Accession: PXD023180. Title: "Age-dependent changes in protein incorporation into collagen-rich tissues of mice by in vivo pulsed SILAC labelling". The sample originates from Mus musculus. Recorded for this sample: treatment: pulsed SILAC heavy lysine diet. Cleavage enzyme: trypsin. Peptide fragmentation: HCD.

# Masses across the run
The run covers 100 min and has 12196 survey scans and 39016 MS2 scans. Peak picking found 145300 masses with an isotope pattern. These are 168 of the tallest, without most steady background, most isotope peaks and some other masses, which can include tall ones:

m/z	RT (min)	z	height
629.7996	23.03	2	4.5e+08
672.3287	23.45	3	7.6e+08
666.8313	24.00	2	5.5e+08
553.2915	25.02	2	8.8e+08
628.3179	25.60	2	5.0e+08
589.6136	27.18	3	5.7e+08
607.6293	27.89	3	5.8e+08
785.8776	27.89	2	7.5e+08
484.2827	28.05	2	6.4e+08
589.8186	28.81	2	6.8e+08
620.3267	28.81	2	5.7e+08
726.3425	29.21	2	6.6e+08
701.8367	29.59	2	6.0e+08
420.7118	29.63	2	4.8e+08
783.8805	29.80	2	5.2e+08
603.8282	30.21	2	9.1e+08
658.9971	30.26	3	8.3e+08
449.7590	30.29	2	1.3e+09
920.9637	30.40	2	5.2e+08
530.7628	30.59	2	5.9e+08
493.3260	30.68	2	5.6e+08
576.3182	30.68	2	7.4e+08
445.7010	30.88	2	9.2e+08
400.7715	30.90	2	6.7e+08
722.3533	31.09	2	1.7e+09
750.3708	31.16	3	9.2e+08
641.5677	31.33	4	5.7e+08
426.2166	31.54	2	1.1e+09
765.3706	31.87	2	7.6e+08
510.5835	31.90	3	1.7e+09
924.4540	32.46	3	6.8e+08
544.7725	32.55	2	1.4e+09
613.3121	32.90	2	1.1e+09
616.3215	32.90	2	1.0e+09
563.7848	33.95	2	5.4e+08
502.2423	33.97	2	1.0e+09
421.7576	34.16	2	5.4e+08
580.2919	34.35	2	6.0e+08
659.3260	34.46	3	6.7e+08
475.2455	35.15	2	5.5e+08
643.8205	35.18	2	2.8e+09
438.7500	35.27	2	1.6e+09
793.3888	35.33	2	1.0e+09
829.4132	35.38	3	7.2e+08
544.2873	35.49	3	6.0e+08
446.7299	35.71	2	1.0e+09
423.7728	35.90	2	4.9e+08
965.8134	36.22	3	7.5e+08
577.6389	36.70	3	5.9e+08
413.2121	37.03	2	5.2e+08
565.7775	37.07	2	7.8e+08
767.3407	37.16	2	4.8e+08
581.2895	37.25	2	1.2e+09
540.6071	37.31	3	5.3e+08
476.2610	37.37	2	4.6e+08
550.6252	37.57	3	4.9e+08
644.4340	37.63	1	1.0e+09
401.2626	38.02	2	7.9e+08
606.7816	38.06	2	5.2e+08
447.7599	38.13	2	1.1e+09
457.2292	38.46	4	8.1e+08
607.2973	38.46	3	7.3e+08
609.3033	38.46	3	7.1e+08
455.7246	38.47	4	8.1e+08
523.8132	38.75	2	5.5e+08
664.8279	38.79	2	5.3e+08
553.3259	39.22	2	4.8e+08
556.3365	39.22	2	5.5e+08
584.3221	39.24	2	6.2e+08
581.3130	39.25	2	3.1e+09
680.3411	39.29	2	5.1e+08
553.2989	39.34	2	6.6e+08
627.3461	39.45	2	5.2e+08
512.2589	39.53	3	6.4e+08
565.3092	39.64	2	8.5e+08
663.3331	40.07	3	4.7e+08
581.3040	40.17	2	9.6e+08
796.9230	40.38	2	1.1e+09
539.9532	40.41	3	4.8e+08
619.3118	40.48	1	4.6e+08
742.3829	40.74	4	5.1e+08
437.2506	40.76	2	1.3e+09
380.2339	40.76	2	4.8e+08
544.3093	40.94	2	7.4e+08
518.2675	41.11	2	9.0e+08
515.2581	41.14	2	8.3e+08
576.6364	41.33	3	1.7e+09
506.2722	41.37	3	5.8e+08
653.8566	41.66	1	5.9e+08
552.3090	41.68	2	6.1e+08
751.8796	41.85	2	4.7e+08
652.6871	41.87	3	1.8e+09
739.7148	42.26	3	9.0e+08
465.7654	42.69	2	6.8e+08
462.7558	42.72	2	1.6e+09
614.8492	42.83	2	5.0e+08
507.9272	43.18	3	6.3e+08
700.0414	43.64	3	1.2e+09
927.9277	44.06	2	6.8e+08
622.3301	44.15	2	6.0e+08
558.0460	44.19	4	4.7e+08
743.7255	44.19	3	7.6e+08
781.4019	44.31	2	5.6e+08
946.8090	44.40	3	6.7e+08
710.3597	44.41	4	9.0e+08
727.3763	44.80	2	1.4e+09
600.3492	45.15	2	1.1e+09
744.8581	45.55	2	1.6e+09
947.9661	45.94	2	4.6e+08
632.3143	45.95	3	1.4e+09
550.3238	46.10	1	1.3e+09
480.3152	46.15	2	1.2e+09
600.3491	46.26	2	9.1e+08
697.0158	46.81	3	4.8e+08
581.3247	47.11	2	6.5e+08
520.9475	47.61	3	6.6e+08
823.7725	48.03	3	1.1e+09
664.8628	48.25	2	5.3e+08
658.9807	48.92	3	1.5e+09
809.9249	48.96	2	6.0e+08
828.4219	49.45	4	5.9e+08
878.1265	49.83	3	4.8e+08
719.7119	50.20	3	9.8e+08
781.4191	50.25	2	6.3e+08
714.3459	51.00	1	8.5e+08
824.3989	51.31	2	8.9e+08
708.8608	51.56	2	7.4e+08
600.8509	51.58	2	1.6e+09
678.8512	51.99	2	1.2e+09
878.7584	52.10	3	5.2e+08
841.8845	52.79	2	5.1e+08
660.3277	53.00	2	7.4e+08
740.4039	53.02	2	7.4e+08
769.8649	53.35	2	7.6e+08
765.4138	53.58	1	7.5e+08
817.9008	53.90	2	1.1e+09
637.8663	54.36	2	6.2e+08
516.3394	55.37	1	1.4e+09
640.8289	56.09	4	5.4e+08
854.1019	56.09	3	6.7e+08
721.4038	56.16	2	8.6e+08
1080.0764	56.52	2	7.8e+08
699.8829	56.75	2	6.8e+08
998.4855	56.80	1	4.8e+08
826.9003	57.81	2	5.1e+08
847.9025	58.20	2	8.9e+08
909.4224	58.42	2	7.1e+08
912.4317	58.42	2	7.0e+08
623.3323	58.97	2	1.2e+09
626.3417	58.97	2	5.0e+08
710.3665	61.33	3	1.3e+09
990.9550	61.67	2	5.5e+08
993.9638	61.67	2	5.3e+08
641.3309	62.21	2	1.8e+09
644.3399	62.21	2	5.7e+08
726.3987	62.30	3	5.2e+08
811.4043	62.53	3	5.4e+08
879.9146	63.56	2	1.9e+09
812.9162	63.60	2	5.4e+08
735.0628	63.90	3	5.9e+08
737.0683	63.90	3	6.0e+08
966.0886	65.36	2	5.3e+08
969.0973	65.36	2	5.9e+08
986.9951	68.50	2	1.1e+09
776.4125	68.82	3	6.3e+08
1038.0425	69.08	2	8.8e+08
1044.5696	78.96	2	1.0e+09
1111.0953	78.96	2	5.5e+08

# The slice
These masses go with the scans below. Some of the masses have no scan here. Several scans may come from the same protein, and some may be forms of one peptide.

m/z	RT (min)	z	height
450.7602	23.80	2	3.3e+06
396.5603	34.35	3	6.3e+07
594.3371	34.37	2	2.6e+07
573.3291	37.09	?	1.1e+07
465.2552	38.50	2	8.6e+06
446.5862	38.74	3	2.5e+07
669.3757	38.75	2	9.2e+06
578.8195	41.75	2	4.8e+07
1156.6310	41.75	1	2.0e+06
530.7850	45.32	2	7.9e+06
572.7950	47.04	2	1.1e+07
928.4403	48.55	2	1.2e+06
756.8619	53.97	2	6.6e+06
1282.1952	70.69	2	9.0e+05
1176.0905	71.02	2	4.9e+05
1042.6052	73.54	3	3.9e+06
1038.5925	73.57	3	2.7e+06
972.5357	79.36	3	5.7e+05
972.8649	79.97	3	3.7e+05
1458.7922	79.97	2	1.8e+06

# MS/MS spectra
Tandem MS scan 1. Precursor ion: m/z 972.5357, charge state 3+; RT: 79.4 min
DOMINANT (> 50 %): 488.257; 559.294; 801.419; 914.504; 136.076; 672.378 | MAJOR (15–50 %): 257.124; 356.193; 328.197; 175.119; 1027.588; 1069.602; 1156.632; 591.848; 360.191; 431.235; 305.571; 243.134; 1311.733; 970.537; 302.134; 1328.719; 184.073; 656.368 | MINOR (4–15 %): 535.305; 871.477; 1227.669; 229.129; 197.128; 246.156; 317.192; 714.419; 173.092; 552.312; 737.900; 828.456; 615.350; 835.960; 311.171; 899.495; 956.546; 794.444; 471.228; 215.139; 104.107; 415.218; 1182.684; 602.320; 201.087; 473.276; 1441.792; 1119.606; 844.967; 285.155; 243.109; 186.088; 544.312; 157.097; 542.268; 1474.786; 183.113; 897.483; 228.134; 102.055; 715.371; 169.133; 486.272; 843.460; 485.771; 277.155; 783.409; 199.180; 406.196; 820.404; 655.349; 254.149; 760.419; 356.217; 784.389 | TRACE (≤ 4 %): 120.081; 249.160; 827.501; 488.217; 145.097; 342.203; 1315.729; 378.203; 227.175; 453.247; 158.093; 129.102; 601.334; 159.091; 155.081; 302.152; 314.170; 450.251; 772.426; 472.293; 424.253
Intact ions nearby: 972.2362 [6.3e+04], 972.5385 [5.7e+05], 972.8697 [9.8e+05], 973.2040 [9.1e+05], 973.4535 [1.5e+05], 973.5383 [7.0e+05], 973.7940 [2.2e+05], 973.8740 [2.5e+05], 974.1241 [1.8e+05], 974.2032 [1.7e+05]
Candidates, best first:
* VGAGAPVYLAAVLEYLTAEILELAGNAAR (prob. 0.99)
Protein: Histone H2AX (H2ax, P27661) (or a close relative)
Assigned peaks: 488.257 y5, 559.294 y6, 801.419 y8, 914.504 y9, 136.076 imm(Y), 672.378 y7, 257.124 NAA internal, 356.193 b5, 328.197 a5, 175.119 y1, 1027.588 y10, 1069.602 b12, 1156.632 y11, 360.191 PVY internal, 431.235 y4, 243.134 LE internal, 1311.733 b14, 970.537 b11, 302.134 TAE internal, 1328.719 y13, 1227.669 y12, 229.129 y2-NH3, 197.128 PV internal, 246.156 y2, 317.192 y3, 173.092 TA internal, 552.312 b7, 828.456 b9, 615.350 PVYLAA internal, 899.495 b10, 471.228 y5-NH3, 215.139 LT internal, 415.218 LTAE internal, 1182.684 b13, 201.087 AE internal, 473.276 PVYL internal, 1441.792 y14, 285.155 b4, 243.109 AGN internal, 186.088 NA internal, 544.312 PVYLA internal, 157.097 b2, 542.268 y6-NH3, 1474.786 b15, 897.483 y9-NH3, 228.134 b3, 102.055 imm(E), 715.371 b8, 169.133 PV-CO internal, 277.155 YL internal, 783.409 y8-H2O, 199.180 IL-CO internal, 406.196 LEY internal, 655.349 y7-NH3, 356.217 EIL internal, 784.389 y8-NH3, 249.160 YL-CO internal, 145.097 TA-CO internal, 342.203 VLE internal, 378.203 YLT internal, 227.175 IL internal, 453.247 b6, 158.093 y1-NH3, 129.102 a2, 155.081 TA-H2O internal, 314.170 AEI internal

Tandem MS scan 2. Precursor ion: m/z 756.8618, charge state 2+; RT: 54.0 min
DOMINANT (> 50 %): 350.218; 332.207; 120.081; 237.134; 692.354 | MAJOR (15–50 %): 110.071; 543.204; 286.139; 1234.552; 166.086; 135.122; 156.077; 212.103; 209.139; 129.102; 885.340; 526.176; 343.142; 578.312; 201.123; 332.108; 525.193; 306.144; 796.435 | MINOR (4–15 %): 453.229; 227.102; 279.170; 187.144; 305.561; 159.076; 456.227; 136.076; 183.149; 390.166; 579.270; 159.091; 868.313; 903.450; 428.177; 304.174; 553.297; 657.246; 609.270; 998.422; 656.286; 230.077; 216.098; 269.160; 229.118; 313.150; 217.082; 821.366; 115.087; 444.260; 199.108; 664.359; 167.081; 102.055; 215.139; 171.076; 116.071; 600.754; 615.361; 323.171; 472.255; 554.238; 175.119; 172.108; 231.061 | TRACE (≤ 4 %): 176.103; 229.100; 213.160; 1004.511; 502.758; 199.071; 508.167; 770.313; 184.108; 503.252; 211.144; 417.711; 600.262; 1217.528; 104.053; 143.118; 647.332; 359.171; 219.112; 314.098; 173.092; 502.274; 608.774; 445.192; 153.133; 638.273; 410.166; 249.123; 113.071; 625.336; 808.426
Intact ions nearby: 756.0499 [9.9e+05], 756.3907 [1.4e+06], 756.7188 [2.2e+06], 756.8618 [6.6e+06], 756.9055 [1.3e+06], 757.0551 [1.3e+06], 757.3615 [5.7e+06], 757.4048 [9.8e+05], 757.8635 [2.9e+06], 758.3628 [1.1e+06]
Candidates, best first:
* HVIPMNPNTDDLF (prob. 0.99)
Protein: Plastin-2 (Lcp1, Q61233) (or a close relative)
Assigned peaks: 350.218 b3, 332.207 b3-H2O, 120.081 imm(F), 237.134 b2, 692.354 b6, 110.071 imm(H), 543.204 PNTDD internal, 1234.552 b11, 166.086 y1, 212.103 NP internal, 209.139 a2, 343.142 PMN internal, 578.312 b5, 201.123 DL-CO internal, 332.108 TDD internal, 279.170 y2, 456.227 IPMN internal, 183.149 IP-CO internal, 903.450 b8, 428.177 PNTD internal, 609.270 b11-NH3++, 656.286 PNTDDL internal, 216.098 NT internal, 229.118 DL internal, 313.150 PNT internal, 217.082 TD internal, 821.366 y7, 664.359 a6, 554.238 PMNPN internal, 231.061 DD internal, 229.100 PM internal, 213.160 VI internal, 502.758 b9++, 199.071 TD-H2O internal, 184.108 NP-CO internal, 211.144 IP internal, 1217.528 b11-NH3, 104.053 imm(M), 314.098 TDD-H2O internal, 608.774 b11-H2O++, 445.192 TDDL internal

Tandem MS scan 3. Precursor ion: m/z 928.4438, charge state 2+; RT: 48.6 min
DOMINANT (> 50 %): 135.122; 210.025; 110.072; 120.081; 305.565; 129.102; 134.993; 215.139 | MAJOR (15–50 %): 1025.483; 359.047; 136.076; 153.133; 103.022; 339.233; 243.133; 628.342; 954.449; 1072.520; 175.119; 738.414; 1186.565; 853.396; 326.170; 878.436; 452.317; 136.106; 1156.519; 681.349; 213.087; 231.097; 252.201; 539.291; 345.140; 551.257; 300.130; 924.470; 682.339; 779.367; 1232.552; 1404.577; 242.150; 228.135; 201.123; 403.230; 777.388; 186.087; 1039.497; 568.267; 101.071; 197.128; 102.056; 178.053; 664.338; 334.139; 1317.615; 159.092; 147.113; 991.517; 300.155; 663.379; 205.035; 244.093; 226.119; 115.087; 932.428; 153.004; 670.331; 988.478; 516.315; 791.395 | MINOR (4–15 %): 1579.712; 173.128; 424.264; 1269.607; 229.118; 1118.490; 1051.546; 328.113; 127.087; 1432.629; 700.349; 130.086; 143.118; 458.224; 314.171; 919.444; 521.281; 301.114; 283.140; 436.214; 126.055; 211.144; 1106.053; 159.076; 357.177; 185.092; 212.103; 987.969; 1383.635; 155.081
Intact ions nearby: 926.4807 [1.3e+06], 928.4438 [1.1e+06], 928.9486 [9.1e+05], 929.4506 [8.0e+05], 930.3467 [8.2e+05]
Candidates, best first:
* EITENLMATGDLDQDGK[+6.0201] (prob. 0.90)
Protein: Plastin-2 (Lcp1, Q61233)
Assigned peaks: 135.122 y1-H2O, 215.139 a2, 1025.483 y10, 153.133 y1, 243.133 b2, 954.449 y9, 853.396 y8, 326.170 b3-H2O, 136.106 y1-NH3, 1156.519 y11, 681.349 y6, 345.140 TEN internal, 682.339 b6-H2O, 568.267 y5, 101.071 imm(Q), 102.056 a1, 1269.607 y12, 700.349 b6, 458.224 ITEN internal, 301.114 QDG internal, 436.214 y4-NH3, 357.177 ENL internal

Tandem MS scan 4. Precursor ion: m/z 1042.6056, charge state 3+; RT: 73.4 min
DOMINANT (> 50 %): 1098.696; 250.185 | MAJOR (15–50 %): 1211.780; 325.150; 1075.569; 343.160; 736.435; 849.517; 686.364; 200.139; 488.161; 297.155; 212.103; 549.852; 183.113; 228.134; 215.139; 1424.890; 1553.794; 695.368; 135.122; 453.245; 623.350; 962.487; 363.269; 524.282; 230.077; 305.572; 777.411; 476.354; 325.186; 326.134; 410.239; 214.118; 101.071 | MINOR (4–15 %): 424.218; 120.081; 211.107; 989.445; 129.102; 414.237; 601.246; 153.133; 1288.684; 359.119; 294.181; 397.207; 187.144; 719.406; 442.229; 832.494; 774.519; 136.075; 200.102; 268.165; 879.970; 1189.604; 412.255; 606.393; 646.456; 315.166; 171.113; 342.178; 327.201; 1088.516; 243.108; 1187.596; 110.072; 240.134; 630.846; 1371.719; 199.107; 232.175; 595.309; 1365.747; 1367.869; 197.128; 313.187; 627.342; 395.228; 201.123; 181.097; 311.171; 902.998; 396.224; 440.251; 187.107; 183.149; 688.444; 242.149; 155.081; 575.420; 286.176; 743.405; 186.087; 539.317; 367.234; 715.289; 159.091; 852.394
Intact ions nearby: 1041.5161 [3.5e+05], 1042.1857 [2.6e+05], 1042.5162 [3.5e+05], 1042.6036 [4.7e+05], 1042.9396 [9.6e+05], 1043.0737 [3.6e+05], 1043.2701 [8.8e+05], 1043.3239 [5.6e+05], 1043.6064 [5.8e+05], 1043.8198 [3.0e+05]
Candidates, best first:
* NDEELNK[+6.0201]LLGGVTIAQGGVLPNIQAVLLPK[+6.0201] (prob. 0.99)
Protein: Histone H2AX (H2ax, P27661) (or a close relative)
Assigned peaks: 1098.696 y10, 250.185 y2, 1211.780 y11, 1075.569 b9, 686.364 b13-H2O++, 488.161 b4, 549.852 y10++, 228.134 LGG internal, 1424.890 y14, 695.368 b13++, 135.122 y1-H2O, 453.245 PNIQ internal, 623.350 PNIQAV internal, 962.487 b8, 363.269 y3, 524.282 PNIQA internal, 230.077 b2, 476.354 y4, 325.186 LPN internal, 214.118 GGV internal, 101.071 imm(Q), 414.237 TIAQ internal, 601.246 b5, 153.133 y1, 1288.684 b12, 359.119 b3, 774.519 y7, 268.165 TIA-H2O internal, 879.970 b17++, 1189.604 b11, 412.255 IQAV internal, 606.393 y11++, 646.456 y6, 315.166 GGVT internal, 342.178 QGGV internal, 327.201 LGGV internal, 243.108 QGG internal, 1371.719 b13-H2O, 232.175 y2-H2O, 595.309 b11++, 1367.869 y13, 313.187 IAQ internal, 575.420 y5, 286.176 TIA internal, 367.234 GVLP internal, 715.289 b6

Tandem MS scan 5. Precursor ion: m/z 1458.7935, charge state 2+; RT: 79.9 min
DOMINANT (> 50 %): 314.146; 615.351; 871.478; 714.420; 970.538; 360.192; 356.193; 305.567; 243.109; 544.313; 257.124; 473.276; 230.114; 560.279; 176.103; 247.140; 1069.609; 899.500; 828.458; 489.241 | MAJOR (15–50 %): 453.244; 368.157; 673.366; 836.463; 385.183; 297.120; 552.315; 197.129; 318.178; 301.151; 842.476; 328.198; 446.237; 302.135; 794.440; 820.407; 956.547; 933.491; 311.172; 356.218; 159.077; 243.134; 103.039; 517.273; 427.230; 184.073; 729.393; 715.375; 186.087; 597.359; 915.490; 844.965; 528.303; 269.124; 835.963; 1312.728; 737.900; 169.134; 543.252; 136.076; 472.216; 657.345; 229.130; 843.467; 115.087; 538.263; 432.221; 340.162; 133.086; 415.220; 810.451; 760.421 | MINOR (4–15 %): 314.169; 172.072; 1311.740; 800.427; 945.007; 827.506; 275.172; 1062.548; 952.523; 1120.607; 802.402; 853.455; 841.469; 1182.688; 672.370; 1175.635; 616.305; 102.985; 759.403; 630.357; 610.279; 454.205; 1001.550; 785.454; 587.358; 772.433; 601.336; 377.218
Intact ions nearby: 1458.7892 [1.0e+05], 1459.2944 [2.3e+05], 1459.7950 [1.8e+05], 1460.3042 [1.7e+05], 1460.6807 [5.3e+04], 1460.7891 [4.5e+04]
Relative to scan 1, this peptide measures about 0.99 Da heavier. Recurring here: that scan's b7, b8, b9, b10, b11, b12, b13 and b14. Shifted by that mass: scan 1's y1 to 176.103, y2 to 247.140, y3 to 318.178, y4 to 432.221, y5 to 489.241.
Candidates, best first:
* VGAGAPVYLAAVLEYLTAEILELAGNAAR[+0.9840] (prob. 0.90)
Protein: Histone H2AX (H2ax, P27661) (or a close relative)
Assigned peaks: 314.146 AGNA internal, 615.351 PVYLAA internal, 970.538 b11, 360.192 PVY internal, 356.193 b5, 243.109 AGN internal, 544.313 PVYLA internal, 257.124 NAA internal, 473.276 PVYL internal, 230.114 y2-NH3, 560.279 y6, 176.103 y1, 247.140 y2, 1069.609 b12, 899.500 b10, 828.458 b9, 489.241 y5, 453.244 b6, 673.366 y7, 552.315 b7, 318.178 y3, 301.151 y3-NH3, 328.198 a5, 302.135 TAE internal, 356.218 EIL internal, 159.077 y1-NH3, 715.375 b8, 186.087 GAG internal, 915.490 y9, 543.252 y6-NH3, 136.076 imm(Y), 472.216 y5-NH3, 229.130 y2-H2O, 432.221 y4, 415.220 LTAE internal, 810.451 b9-H2O, 314.169 AEI internal, 1311.740 b14, 952.523 b11-H2O, 802.402 y8, 1182.688 b13

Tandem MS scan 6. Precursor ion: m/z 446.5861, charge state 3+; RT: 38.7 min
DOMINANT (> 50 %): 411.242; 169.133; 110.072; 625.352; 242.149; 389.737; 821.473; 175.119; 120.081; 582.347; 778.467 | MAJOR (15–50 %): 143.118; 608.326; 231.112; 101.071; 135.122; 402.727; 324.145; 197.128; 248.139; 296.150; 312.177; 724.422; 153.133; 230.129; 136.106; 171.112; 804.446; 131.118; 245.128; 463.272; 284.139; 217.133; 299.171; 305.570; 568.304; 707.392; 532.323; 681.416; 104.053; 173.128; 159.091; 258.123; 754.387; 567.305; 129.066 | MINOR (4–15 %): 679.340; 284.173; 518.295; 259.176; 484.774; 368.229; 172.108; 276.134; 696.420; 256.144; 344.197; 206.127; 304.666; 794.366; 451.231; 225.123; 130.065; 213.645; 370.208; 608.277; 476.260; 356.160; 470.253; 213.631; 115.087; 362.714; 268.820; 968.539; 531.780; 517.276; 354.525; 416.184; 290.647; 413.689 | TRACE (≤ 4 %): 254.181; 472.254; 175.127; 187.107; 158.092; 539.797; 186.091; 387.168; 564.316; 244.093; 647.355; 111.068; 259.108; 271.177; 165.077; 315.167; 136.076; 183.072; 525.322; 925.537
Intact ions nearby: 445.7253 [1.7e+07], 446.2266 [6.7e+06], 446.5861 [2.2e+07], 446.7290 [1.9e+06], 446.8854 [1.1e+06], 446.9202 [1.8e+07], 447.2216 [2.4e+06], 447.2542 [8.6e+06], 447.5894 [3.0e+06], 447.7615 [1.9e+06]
Candidates, best first:
* AGLQFPVGR[+0.9840]VHR (prob. 0.90)
Protein: Histone H2AX (H2ax, P27661) (or a close relative)
Assigned peaks: 411.242 y3, 169.133 PV-CO internal, 110.072 imm(H), 625.352 y5, 242.149 b3, 821.473 y7, 175.119 y1, 120.081 imm(F), 143.118 GL-CO internal, 608.326 y5-NH3, 101.071 a2, 402.727 y7-NH3++, 197.128 PV internal, 248.139 QF-CO internal, 312.177 y2, 724.422 y6, 171.112 GL internal, 804.446 y7-NH3, 245.128 FP internal, 217.133 FP-CO internal, 299.171 GLQ internal, 707.392 y6-NH3, 129.066 b2, 484.774 y8++, 276.134 QF internal, 344.197 FPV internal, 206.127 y3++, 304.666 y5-NH3++, 370.208 b4, 476.260 y8-NH3++, 362.714 y6++, 968.539 y8, 517.276 b5, 472.254 QFPV internal, 158.092 y1-NH3

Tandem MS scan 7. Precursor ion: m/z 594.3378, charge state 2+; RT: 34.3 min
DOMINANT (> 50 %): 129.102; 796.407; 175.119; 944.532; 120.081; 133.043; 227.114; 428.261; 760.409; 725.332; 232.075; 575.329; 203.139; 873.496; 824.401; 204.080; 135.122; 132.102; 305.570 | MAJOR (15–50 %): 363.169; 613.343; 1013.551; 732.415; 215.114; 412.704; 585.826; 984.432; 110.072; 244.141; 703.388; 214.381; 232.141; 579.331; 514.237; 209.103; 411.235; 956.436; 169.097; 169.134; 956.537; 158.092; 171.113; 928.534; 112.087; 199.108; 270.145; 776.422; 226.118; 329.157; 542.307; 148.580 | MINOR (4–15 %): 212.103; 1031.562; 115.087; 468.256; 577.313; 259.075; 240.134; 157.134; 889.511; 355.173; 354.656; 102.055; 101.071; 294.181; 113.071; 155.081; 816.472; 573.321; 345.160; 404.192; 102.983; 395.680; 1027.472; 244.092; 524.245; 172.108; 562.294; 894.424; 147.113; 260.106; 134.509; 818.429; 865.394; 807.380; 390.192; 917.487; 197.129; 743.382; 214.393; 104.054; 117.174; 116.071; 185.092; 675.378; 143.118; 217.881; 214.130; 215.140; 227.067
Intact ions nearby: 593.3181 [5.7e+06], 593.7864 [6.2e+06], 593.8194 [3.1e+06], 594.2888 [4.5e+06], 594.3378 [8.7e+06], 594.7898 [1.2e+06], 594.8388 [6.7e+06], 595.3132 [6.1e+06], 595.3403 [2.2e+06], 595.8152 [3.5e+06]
Candidates, best first:
* SRAGLQFPVGR (prob. 0.99)
Protein: Histone H2AX (H2ax, P27661) (or a close relative)
Assigned peaks: 175.119 y1, 944.532 y9, 120.081 imm(F), 227.114 b2-NH3, 428.261 y4, 760.409 b7, 575.329 y5, 873.496 y8, 613.343 b6, 1013.551 b10, 732.415 a7, 215.114 y2-NH3, 585.826 precursor-NH3++, 244.141 b2, 703.388 y6, 232.141 y2, 411.235 y4-NH3, 956.537 b9, 158.092 y1-NH3, 928.534 a9, 112.087 imm(R-NH3), 542.307 y10-NH3++, 468.256 b5-NH3, 355.173 b4-NH3, 101.071 imm(Q), 816.472 y7, 743.382 b7-NH3, 214.130 y2-H2O

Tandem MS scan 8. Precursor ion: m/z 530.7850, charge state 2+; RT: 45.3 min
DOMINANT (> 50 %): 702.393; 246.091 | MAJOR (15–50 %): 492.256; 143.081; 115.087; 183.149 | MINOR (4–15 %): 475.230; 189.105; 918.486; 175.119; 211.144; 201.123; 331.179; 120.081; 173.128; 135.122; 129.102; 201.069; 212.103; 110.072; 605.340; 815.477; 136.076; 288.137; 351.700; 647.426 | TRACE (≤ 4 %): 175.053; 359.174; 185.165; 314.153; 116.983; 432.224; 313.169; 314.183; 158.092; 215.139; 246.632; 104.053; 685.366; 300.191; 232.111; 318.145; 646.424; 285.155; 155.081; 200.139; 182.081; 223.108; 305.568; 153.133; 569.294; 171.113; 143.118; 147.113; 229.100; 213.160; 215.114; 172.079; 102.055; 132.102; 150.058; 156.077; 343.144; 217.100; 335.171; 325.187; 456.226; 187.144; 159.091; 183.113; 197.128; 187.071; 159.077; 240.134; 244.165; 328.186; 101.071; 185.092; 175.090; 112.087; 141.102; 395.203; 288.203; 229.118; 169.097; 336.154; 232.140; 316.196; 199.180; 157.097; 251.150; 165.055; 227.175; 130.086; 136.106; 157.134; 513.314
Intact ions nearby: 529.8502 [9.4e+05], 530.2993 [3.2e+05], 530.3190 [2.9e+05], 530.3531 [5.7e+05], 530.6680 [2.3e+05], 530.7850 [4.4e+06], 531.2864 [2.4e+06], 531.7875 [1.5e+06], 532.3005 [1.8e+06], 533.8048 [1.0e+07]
Candidates, best first:
* AACLPLPGYR (prob. 0.99)
Protein: Plastin-2 (Lcp1, Q61233)
Assigned peaks: 702.393 y6, 246.091 b3, 492.256 y4, 143.081 b2, 115.087 a2, 183.149 LP-CO internal, 475.230 y4-NH3, 189.105 CL-CO internal, 918.486 y8, 175.119 y1, 211.144 LP internal, 331.179 a4, 605.340 y5, 815.477 y7, 136.076 imm(Y), 288.137 ACL internal, 351.700 y6++, 175.053 AC internal, 359.174 b4, 314.153 CLP internal, 158.092 y1-NH3, 685.366 y6-NH3, 318.145 PGY internal, 155.081 PG internal, 217.100 CL internal, 456.226 b5, 112.087 imm(R-NH3), 395.203 y3

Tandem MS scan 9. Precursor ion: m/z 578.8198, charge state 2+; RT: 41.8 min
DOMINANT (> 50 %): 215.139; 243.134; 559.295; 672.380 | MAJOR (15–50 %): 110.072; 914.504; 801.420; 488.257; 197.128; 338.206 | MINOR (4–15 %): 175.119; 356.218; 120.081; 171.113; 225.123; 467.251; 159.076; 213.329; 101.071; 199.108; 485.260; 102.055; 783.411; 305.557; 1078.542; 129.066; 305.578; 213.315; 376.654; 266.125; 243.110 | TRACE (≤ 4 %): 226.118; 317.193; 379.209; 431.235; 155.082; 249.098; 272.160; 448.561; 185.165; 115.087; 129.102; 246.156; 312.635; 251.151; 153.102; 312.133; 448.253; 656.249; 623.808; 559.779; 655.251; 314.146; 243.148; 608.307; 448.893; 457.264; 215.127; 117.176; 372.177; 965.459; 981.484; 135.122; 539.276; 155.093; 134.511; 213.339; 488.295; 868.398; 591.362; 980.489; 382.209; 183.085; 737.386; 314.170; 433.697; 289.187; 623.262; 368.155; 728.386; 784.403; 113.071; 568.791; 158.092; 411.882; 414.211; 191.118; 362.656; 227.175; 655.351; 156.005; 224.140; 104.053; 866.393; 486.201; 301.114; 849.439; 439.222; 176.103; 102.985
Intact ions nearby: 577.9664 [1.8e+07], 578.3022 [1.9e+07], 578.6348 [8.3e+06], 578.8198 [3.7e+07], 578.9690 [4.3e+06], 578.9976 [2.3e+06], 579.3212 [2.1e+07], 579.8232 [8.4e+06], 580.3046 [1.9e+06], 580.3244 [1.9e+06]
Compared with scan 1, the neutral mass is about 1758.96 Da lighter. Shared peaks include scan 1's y2, y3, y4, y5, y6, y7, y8 and y9.
Candidates, best first:
* EILELAGNAAR (prob. 0.99)
Protein: Histone H2AX (H2ax, P27661) (or a close relative)
Assigned peaks: 215.139 a2, 243.134 b2, 559.295 y6, 672.380 y7, 914.504 y9, 801.420 y8, 488.257 y5, 338.206 b3-H2O, 175.119 y1, 356.218 b3, 225.123 b2-H2O, 467.251 b4-H2O, 101.071 AG-CO internal, 485.260 b4, 102.055 a1, 783.411 y8-H2O, 129.066 AG internal, 243.110 AGN internal, 317.193 y3, 431.235 y4, 246.156 y2, 314.146 AGNA internal, 457.264 a4, 314.170 ELA internal, 158.092 y1-NH3, 414.211 y4-NH3, 227.175 IL internal, 655.351 y7-NH3

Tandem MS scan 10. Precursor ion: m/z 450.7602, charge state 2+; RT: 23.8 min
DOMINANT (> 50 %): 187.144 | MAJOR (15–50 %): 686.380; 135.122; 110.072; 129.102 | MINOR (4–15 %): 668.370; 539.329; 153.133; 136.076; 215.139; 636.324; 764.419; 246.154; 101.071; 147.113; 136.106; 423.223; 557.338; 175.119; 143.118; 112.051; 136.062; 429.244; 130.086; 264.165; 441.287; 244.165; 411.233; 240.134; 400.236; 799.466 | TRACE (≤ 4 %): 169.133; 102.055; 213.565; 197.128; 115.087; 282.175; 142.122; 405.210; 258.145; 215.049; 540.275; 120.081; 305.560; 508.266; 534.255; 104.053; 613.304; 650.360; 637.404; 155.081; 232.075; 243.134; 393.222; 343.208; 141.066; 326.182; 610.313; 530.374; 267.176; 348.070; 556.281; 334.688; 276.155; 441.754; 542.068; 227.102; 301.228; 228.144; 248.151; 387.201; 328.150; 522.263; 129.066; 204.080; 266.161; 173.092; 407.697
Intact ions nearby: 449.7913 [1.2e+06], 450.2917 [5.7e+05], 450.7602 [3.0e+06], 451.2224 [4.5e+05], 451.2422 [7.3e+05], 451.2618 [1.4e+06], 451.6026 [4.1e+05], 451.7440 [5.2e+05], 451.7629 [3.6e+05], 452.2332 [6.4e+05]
Candidates, best first:
* TLEAKNPK (prob. 0.75)
Assigned peaks: 187.144 a2, 686.380 y6, 129.102 y1-H2O, 668.370 y6-H2O, 215.139 b2, 147.113 y1, 557.338 y5, 130.086 y1-NH3, 244.165 y2, 411.233 AKNP internal, 400.236 y7++, 799.466 y7, 102.055 imm(E), 197.128 b2-H2O, 243.134 LE internal, 334.688 y6-H2O++, 441.754 precursor-H2O++

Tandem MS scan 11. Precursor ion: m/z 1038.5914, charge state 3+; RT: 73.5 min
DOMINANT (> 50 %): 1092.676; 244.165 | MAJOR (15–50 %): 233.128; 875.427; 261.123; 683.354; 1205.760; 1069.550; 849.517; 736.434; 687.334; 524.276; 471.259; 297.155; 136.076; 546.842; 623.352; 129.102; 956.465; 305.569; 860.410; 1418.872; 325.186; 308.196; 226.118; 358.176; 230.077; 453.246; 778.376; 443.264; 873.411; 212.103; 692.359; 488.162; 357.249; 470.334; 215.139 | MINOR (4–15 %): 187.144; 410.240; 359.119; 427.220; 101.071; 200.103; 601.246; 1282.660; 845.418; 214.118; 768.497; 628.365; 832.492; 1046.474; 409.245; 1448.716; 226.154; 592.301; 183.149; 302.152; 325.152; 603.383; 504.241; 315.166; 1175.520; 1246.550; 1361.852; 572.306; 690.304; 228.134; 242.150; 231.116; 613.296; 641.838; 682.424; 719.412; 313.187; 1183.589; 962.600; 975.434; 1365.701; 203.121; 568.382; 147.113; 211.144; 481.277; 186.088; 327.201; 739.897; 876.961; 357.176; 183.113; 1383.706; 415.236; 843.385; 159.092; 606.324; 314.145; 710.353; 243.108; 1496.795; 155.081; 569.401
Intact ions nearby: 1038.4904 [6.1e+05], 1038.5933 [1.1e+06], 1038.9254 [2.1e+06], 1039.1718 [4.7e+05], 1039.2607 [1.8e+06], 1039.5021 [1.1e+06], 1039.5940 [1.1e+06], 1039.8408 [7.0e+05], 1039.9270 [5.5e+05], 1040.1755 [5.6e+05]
Relative to scan 4, this peptide measures about 12.04 Da lighter. Shared peaks include scan 4's b2, b3, b4 and b5.
Candidates, best first:
* NDEELNKLLGGVTIAQGGVLPNIQAVLLPK (prob. 0.99)
Protein: Histone H2AX (H2ax, P27661) (or a close relative)
Assigned peaks: 1092.676 y10, 244.165 y2, 683.354 b13-H2O++, 1205.760 y11, 1069.550 b9, 546.842 y10++, 623.352 PNIQAV internal, 129.102 y1-H2O, 956.465 b8, 1418.872 y14, 325.186 LPN internal, 230.077 b2, 453.246 PNIQ internal, 692.359 b13++, 488.162 b4, 357.249 y3, 470.334 y4, 359.119 b3, 101.071 imm(Q), 601.246 b5, 1282.660 b12, 214.118 GGV internal, 768.497 y7, 226.154 y2-H2O, 592.301 b11++, 603.383 y11++, 315.166 GGVT internal, 1361.852 y13, 228.134 LGG internal, 641.838 b12++, 313.187 IAQ internal, 1183.589 b11, 1365.701 b13-H2O, 147.113 y1, 327.201 LGGV internal, 739.897 b14-H2O++, 876.961 b17++, 357.176 ELN internal, 1383.706 b13, 843.385 b7, 314.145 AQGG internal, 243.108 QGG internal, 1496.795 b14, 569.401 y5
Probable co-eluting peptide: MVALMQEKNDLQLQVQAEADGLADAEER (3+), giving 231.116 b2, 302.152 b3, 415.236 b4, 504.241 y4, 690.304 y6, 860.410 y8, 975.434 y9, 1046.474 y10, 1175.520 y11, 1246.550 y12

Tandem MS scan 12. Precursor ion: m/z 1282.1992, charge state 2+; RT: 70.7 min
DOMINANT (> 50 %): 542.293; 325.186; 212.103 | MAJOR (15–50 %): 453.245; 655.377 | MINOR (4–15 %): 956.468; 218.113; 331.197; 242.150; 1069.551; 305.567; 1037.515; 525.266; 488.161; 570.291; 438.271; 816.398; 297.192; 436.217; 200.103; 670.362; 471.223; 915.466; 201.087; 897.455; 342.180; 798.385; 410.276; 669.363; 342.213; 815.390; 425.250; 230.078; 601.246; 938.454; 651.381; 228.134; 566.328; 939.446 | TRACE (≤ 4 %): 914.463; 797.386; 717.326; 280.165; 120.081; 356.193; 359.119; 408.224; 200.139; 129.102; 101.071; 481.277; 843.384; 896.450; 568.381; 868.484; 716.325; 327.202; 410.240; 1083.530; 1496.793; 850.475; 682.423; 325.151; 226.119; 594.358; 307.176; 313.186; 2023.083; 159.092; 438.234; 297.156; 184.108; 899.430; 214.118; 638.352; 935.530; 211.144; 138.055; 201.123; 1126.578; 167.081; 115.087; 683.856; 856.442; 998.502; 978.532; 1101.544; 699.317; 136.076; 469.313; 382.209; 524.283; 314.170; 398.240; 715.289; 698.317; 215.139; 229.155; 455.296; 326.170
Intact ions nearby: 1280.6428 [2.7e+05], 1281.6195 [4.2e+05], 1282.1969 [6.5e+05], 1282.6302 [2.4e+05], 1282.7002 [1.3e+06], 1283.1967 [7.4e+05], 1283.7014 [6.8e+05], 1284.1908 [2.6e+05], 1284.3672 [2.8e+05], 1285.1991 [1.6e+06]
Compared with scan 11, this peptide measures about 550.37 Da lighter. Recurring here: scan 11's b2, b3, b4, b5, b7, b8, b9 and b14. Moved by the same mass: that scan's y11 to 655.377 (y6 here), y14 to 868.484 (y9 here).
Candidates, best first:
* NDEELNKLLGGVTIAQGGVLPNIQA (prob. 0.90)
Protein: Histone H2AX (H2ax, P27661) (or a close relative)
Assigned peaks: 542.293 y5, 325.186 LPN internal, 453.245 PNIQ internal, 655.377 y6, 956.468 b8, 218.113 y2, 331.197 y3, 1069.551 b9, 525.266 y5-NH3, 488.161 b4, 438.271 LPNI internal, 200.103 y2-H2O, 201.087 y2-NH3, 342.180 QGGV internal, 815.390 a7, 230.078 b2, 601.246 b5, 938.454 b8-H2O, 228.134 LGG internal, 939.446 b8-NH3, 356.193 NIQ internal, 359.119 b3, 101.071 imm(Q), 843.384 b7, 868.484 y9, 327.202 LGGV internal, 1496.793 b14, 313.186 y3-H2O, 214.118 GGV internal, 638.352 y6-NH3, 1126.578 b10, 469.313 LNKL internal, 314.170 y3-NH3, 715.289 b6

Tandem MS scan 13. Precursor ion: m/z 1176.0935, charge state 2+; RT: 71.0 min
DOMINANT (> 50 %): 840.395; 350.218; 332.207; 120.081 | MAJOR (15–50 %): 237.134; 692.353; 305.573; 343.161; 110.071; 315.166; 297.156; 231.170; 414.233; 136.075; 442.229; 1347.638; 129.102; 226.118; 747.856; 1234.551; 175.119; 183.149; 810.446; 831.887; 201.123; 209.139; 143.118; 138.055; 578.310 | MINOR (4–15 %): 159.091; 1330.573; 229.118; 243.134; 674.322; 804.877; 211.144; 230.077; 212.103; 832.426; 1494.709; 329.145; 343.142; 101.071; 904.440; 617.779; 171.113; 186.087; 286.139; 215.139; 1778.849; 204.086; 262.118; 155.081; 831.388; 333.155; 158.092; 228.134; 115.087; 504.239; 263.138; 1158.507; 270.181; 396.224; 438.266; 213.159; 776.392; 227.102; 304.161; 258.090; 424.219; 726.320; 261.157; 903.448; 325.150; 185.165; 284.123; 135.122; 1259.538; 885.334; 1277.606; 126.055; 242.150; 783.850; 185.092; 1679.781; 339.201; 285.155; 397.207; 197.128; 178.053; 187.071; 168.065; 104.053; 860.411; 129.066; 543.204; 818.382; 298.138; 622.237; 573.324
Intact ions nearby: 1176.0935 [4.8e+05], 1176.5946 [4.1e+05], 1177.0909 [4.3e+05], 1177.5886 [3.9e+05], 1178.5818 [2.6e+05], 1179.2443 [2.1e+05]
Compared with scan 2, the neutral mass is about 838.46 Da heavier. The peaks in common include that scan's b2, b3, b5, b6, b8 and b11.
Candidates, best first:
* HVIPMNPNTDDLFNAVGDGIVL (prob. 0.99)
Protein: Plastin-2 (Lcp1, Q61233)
Assigned peaks: 840.395 b15++, 350.218 b3, 332.207 b3-H2O, 120.081 imm(F), 237.134 b2, 692.353 b6, 343.161 AVGD internal, 110.071 imm(H), 231.170 y2, 1347.638 b12, 747.856 b13++, 1234.551 b11, 183.149 IP-CO internal, 831.887 b15-NH3++, 201.123 DL-CO internal, 209.139 a2, 143.118 AV-CO internal, 578.310 b5, 229.118 DL internal, 674.322 b12++, 804.877 b14++, 211.144 IP internal, 230.077 GDG internal, 212.103 NP internal, 1494.709 b13, 329.145 VGDG internal, 343.142 PMN internal, 617.779 b11++, 171.113 AV internal, 186.087 NA internal, 286.139 DGI internal, 1778.849 b16, 262.118 FN internal, 831.388 b15-H2O++, 333.155 FNA internal, 158.092 NA-CO internal, 228.134 AVG internal, 270.181 GIV internal, 213.159 y2-H2O, 261.157 LF internal, 903.448 b8, 1679.781 b15, 285.155 NAV internal, 104.053 imm(M), 543.204 PNTDD internal, 573.324 y6

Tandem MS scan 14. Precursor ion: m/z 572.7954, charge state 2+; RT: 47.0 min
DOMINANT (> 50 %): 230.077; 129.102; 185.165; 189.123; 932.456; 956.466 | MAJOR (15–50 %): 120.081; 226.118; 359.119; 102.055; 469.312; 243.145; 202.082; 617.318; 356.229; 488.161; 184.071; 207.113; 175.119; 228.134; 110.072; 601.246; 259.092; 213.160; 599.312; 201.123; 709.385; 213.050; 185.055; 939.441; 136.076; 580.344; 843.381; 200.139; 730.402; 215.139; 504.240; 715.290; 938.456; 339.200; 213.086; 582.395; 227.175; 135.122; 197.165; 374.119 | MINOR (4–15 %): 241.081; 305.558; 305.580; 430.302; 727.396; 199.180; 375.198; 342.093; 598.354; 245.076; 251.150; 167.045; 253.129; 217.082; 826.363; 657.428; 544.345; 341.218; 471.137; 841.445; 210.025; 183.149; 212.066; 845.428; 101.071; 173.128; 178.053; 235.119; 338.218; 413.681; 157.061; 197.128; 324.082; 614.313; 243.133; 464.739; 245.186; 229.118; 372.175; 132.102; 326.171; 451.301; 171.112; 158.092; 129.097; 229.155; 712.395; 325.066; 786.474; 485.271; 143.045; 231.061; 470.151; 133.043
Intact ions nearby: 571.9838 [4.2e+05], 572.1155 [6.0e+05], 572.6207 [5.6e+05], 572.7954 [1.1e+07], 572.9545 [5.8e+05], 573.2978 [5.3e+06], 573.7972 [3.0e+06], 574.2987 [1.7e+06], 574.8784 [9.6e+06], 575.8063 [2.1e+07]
Compared with scan 12, the neutral mass is about 1418.81 Da lighter. Recurring here: that scan's b2, b3, b4, b5, b6, b7 and b8.
Candidates, best first:
* NDEELNKLLG (prob. 0.99)
Protein: Histone H2AX (H2ax, P27661) (or a close relative)
Assigned peaks: 230.077 b2, 189.123 y2, 956.466 b8, 359.119 b3, 102.055 imm(E), 469.312 LNKL internal, 202.082 a2, 356.229 LNK internal, 488.161 b4, 601.246 b5, 213.050 b2-NH3, 939.441 b8-NH3, 843.381 b7, 715.290 b6, 938.456 b8-H2O, 374.119 DEE internal, 430.302 y4, 342.093 b3-NH3, 826.363 b7-NH3, 657.428 y6, 544.345 y5, 471.137 b4-NH3, 212.066 b2-H2O, 413.681 b7-NH3++, 372.175 EEL internal, 171.112 y2-H2O, 786.474 y7, 485.271 ELNK internal, 470.151 b4-H2O

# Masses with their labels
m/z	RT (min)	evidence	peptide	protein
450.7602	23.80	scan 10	TLEAKNPK (uncertain)	-
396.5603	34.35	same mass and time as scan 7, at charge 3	SRAGLQFPVGR	H2ax (or a close relative)
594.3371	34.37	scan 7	SRAGLQFPVGR	H2ax (or a close relative)
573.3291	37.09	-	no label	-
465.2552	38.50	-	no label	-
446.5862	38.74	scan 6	AGLQFPVGR[+0.9840]VHR	H2ax (or a close relative)
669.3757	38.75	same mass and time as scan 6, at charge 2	AGLQFPVGR[+0.9840]VHR	H2ax (or a close relative)
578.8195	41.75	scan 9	EILELAGNAAR	H2ax (or a close relative)
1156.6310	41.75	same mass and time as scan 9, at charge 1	EILELAGNAAR	H2ax (or a close relative)
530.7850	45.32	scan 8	AACLPLPGYR	Lcp1
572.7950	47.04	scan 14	NDEELNKLLG	H2ax (or a close relative)
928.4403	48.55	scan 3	EITENLMATGDLDQDGK[+6.0201]	Lcp1
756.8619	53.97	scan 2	HVIPMNPNTDDLF	Lcp1 (or a close relative)
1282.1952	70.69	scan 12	NDEELNKLLGGVTIAQGGVLPNIQA	H2ax (or a close relative)
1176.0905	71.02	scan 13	HVIPMNPNTDDLFNAVGDGIVL	Lcp1
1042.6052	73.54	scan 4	NDEELNK[+6.0201]LLGGVTIAQGGVLPNIQAVLLPK[+6.0201]	H2ax (or a close relative)
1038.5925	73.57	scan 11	NDEELNKLLGGVTIAQGGVLPNIQAVLLPK	H2ax (or a close relative)
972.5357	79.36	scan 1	VGAGAPVYLAAVLEYLTAEILELAGNAAR	H2ax (or a close relative)
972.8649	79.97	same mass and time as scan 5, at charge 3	VGAGAPVYLAAVLEYLTAEILELAGNAAR[+0.9840]	H2ax (or a close relative)
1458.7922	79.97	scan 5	VGAGAPVYLAAVLEYLTAEILELAGNAAR[+0.9840]	H2ax (or a close relative)

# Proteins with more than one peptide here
- Scans 1, 4, 5, 6, 7, 9, 11, 12 and 14: 7 peptides of Histone H2AX (H2ax, P27661). These scans cover residues 20-33, 44-72 and 90-119 of its 143 residues. Each could also come from a close relative.
- Scans 2, 3, 8 and 13: 4 peptides of Plastin-2 (Lcp1, Q61233). These scans cover residues 40-49, 52-68 and 142-163 of its 627 residues. 1 of the peptides could also come from a close relative.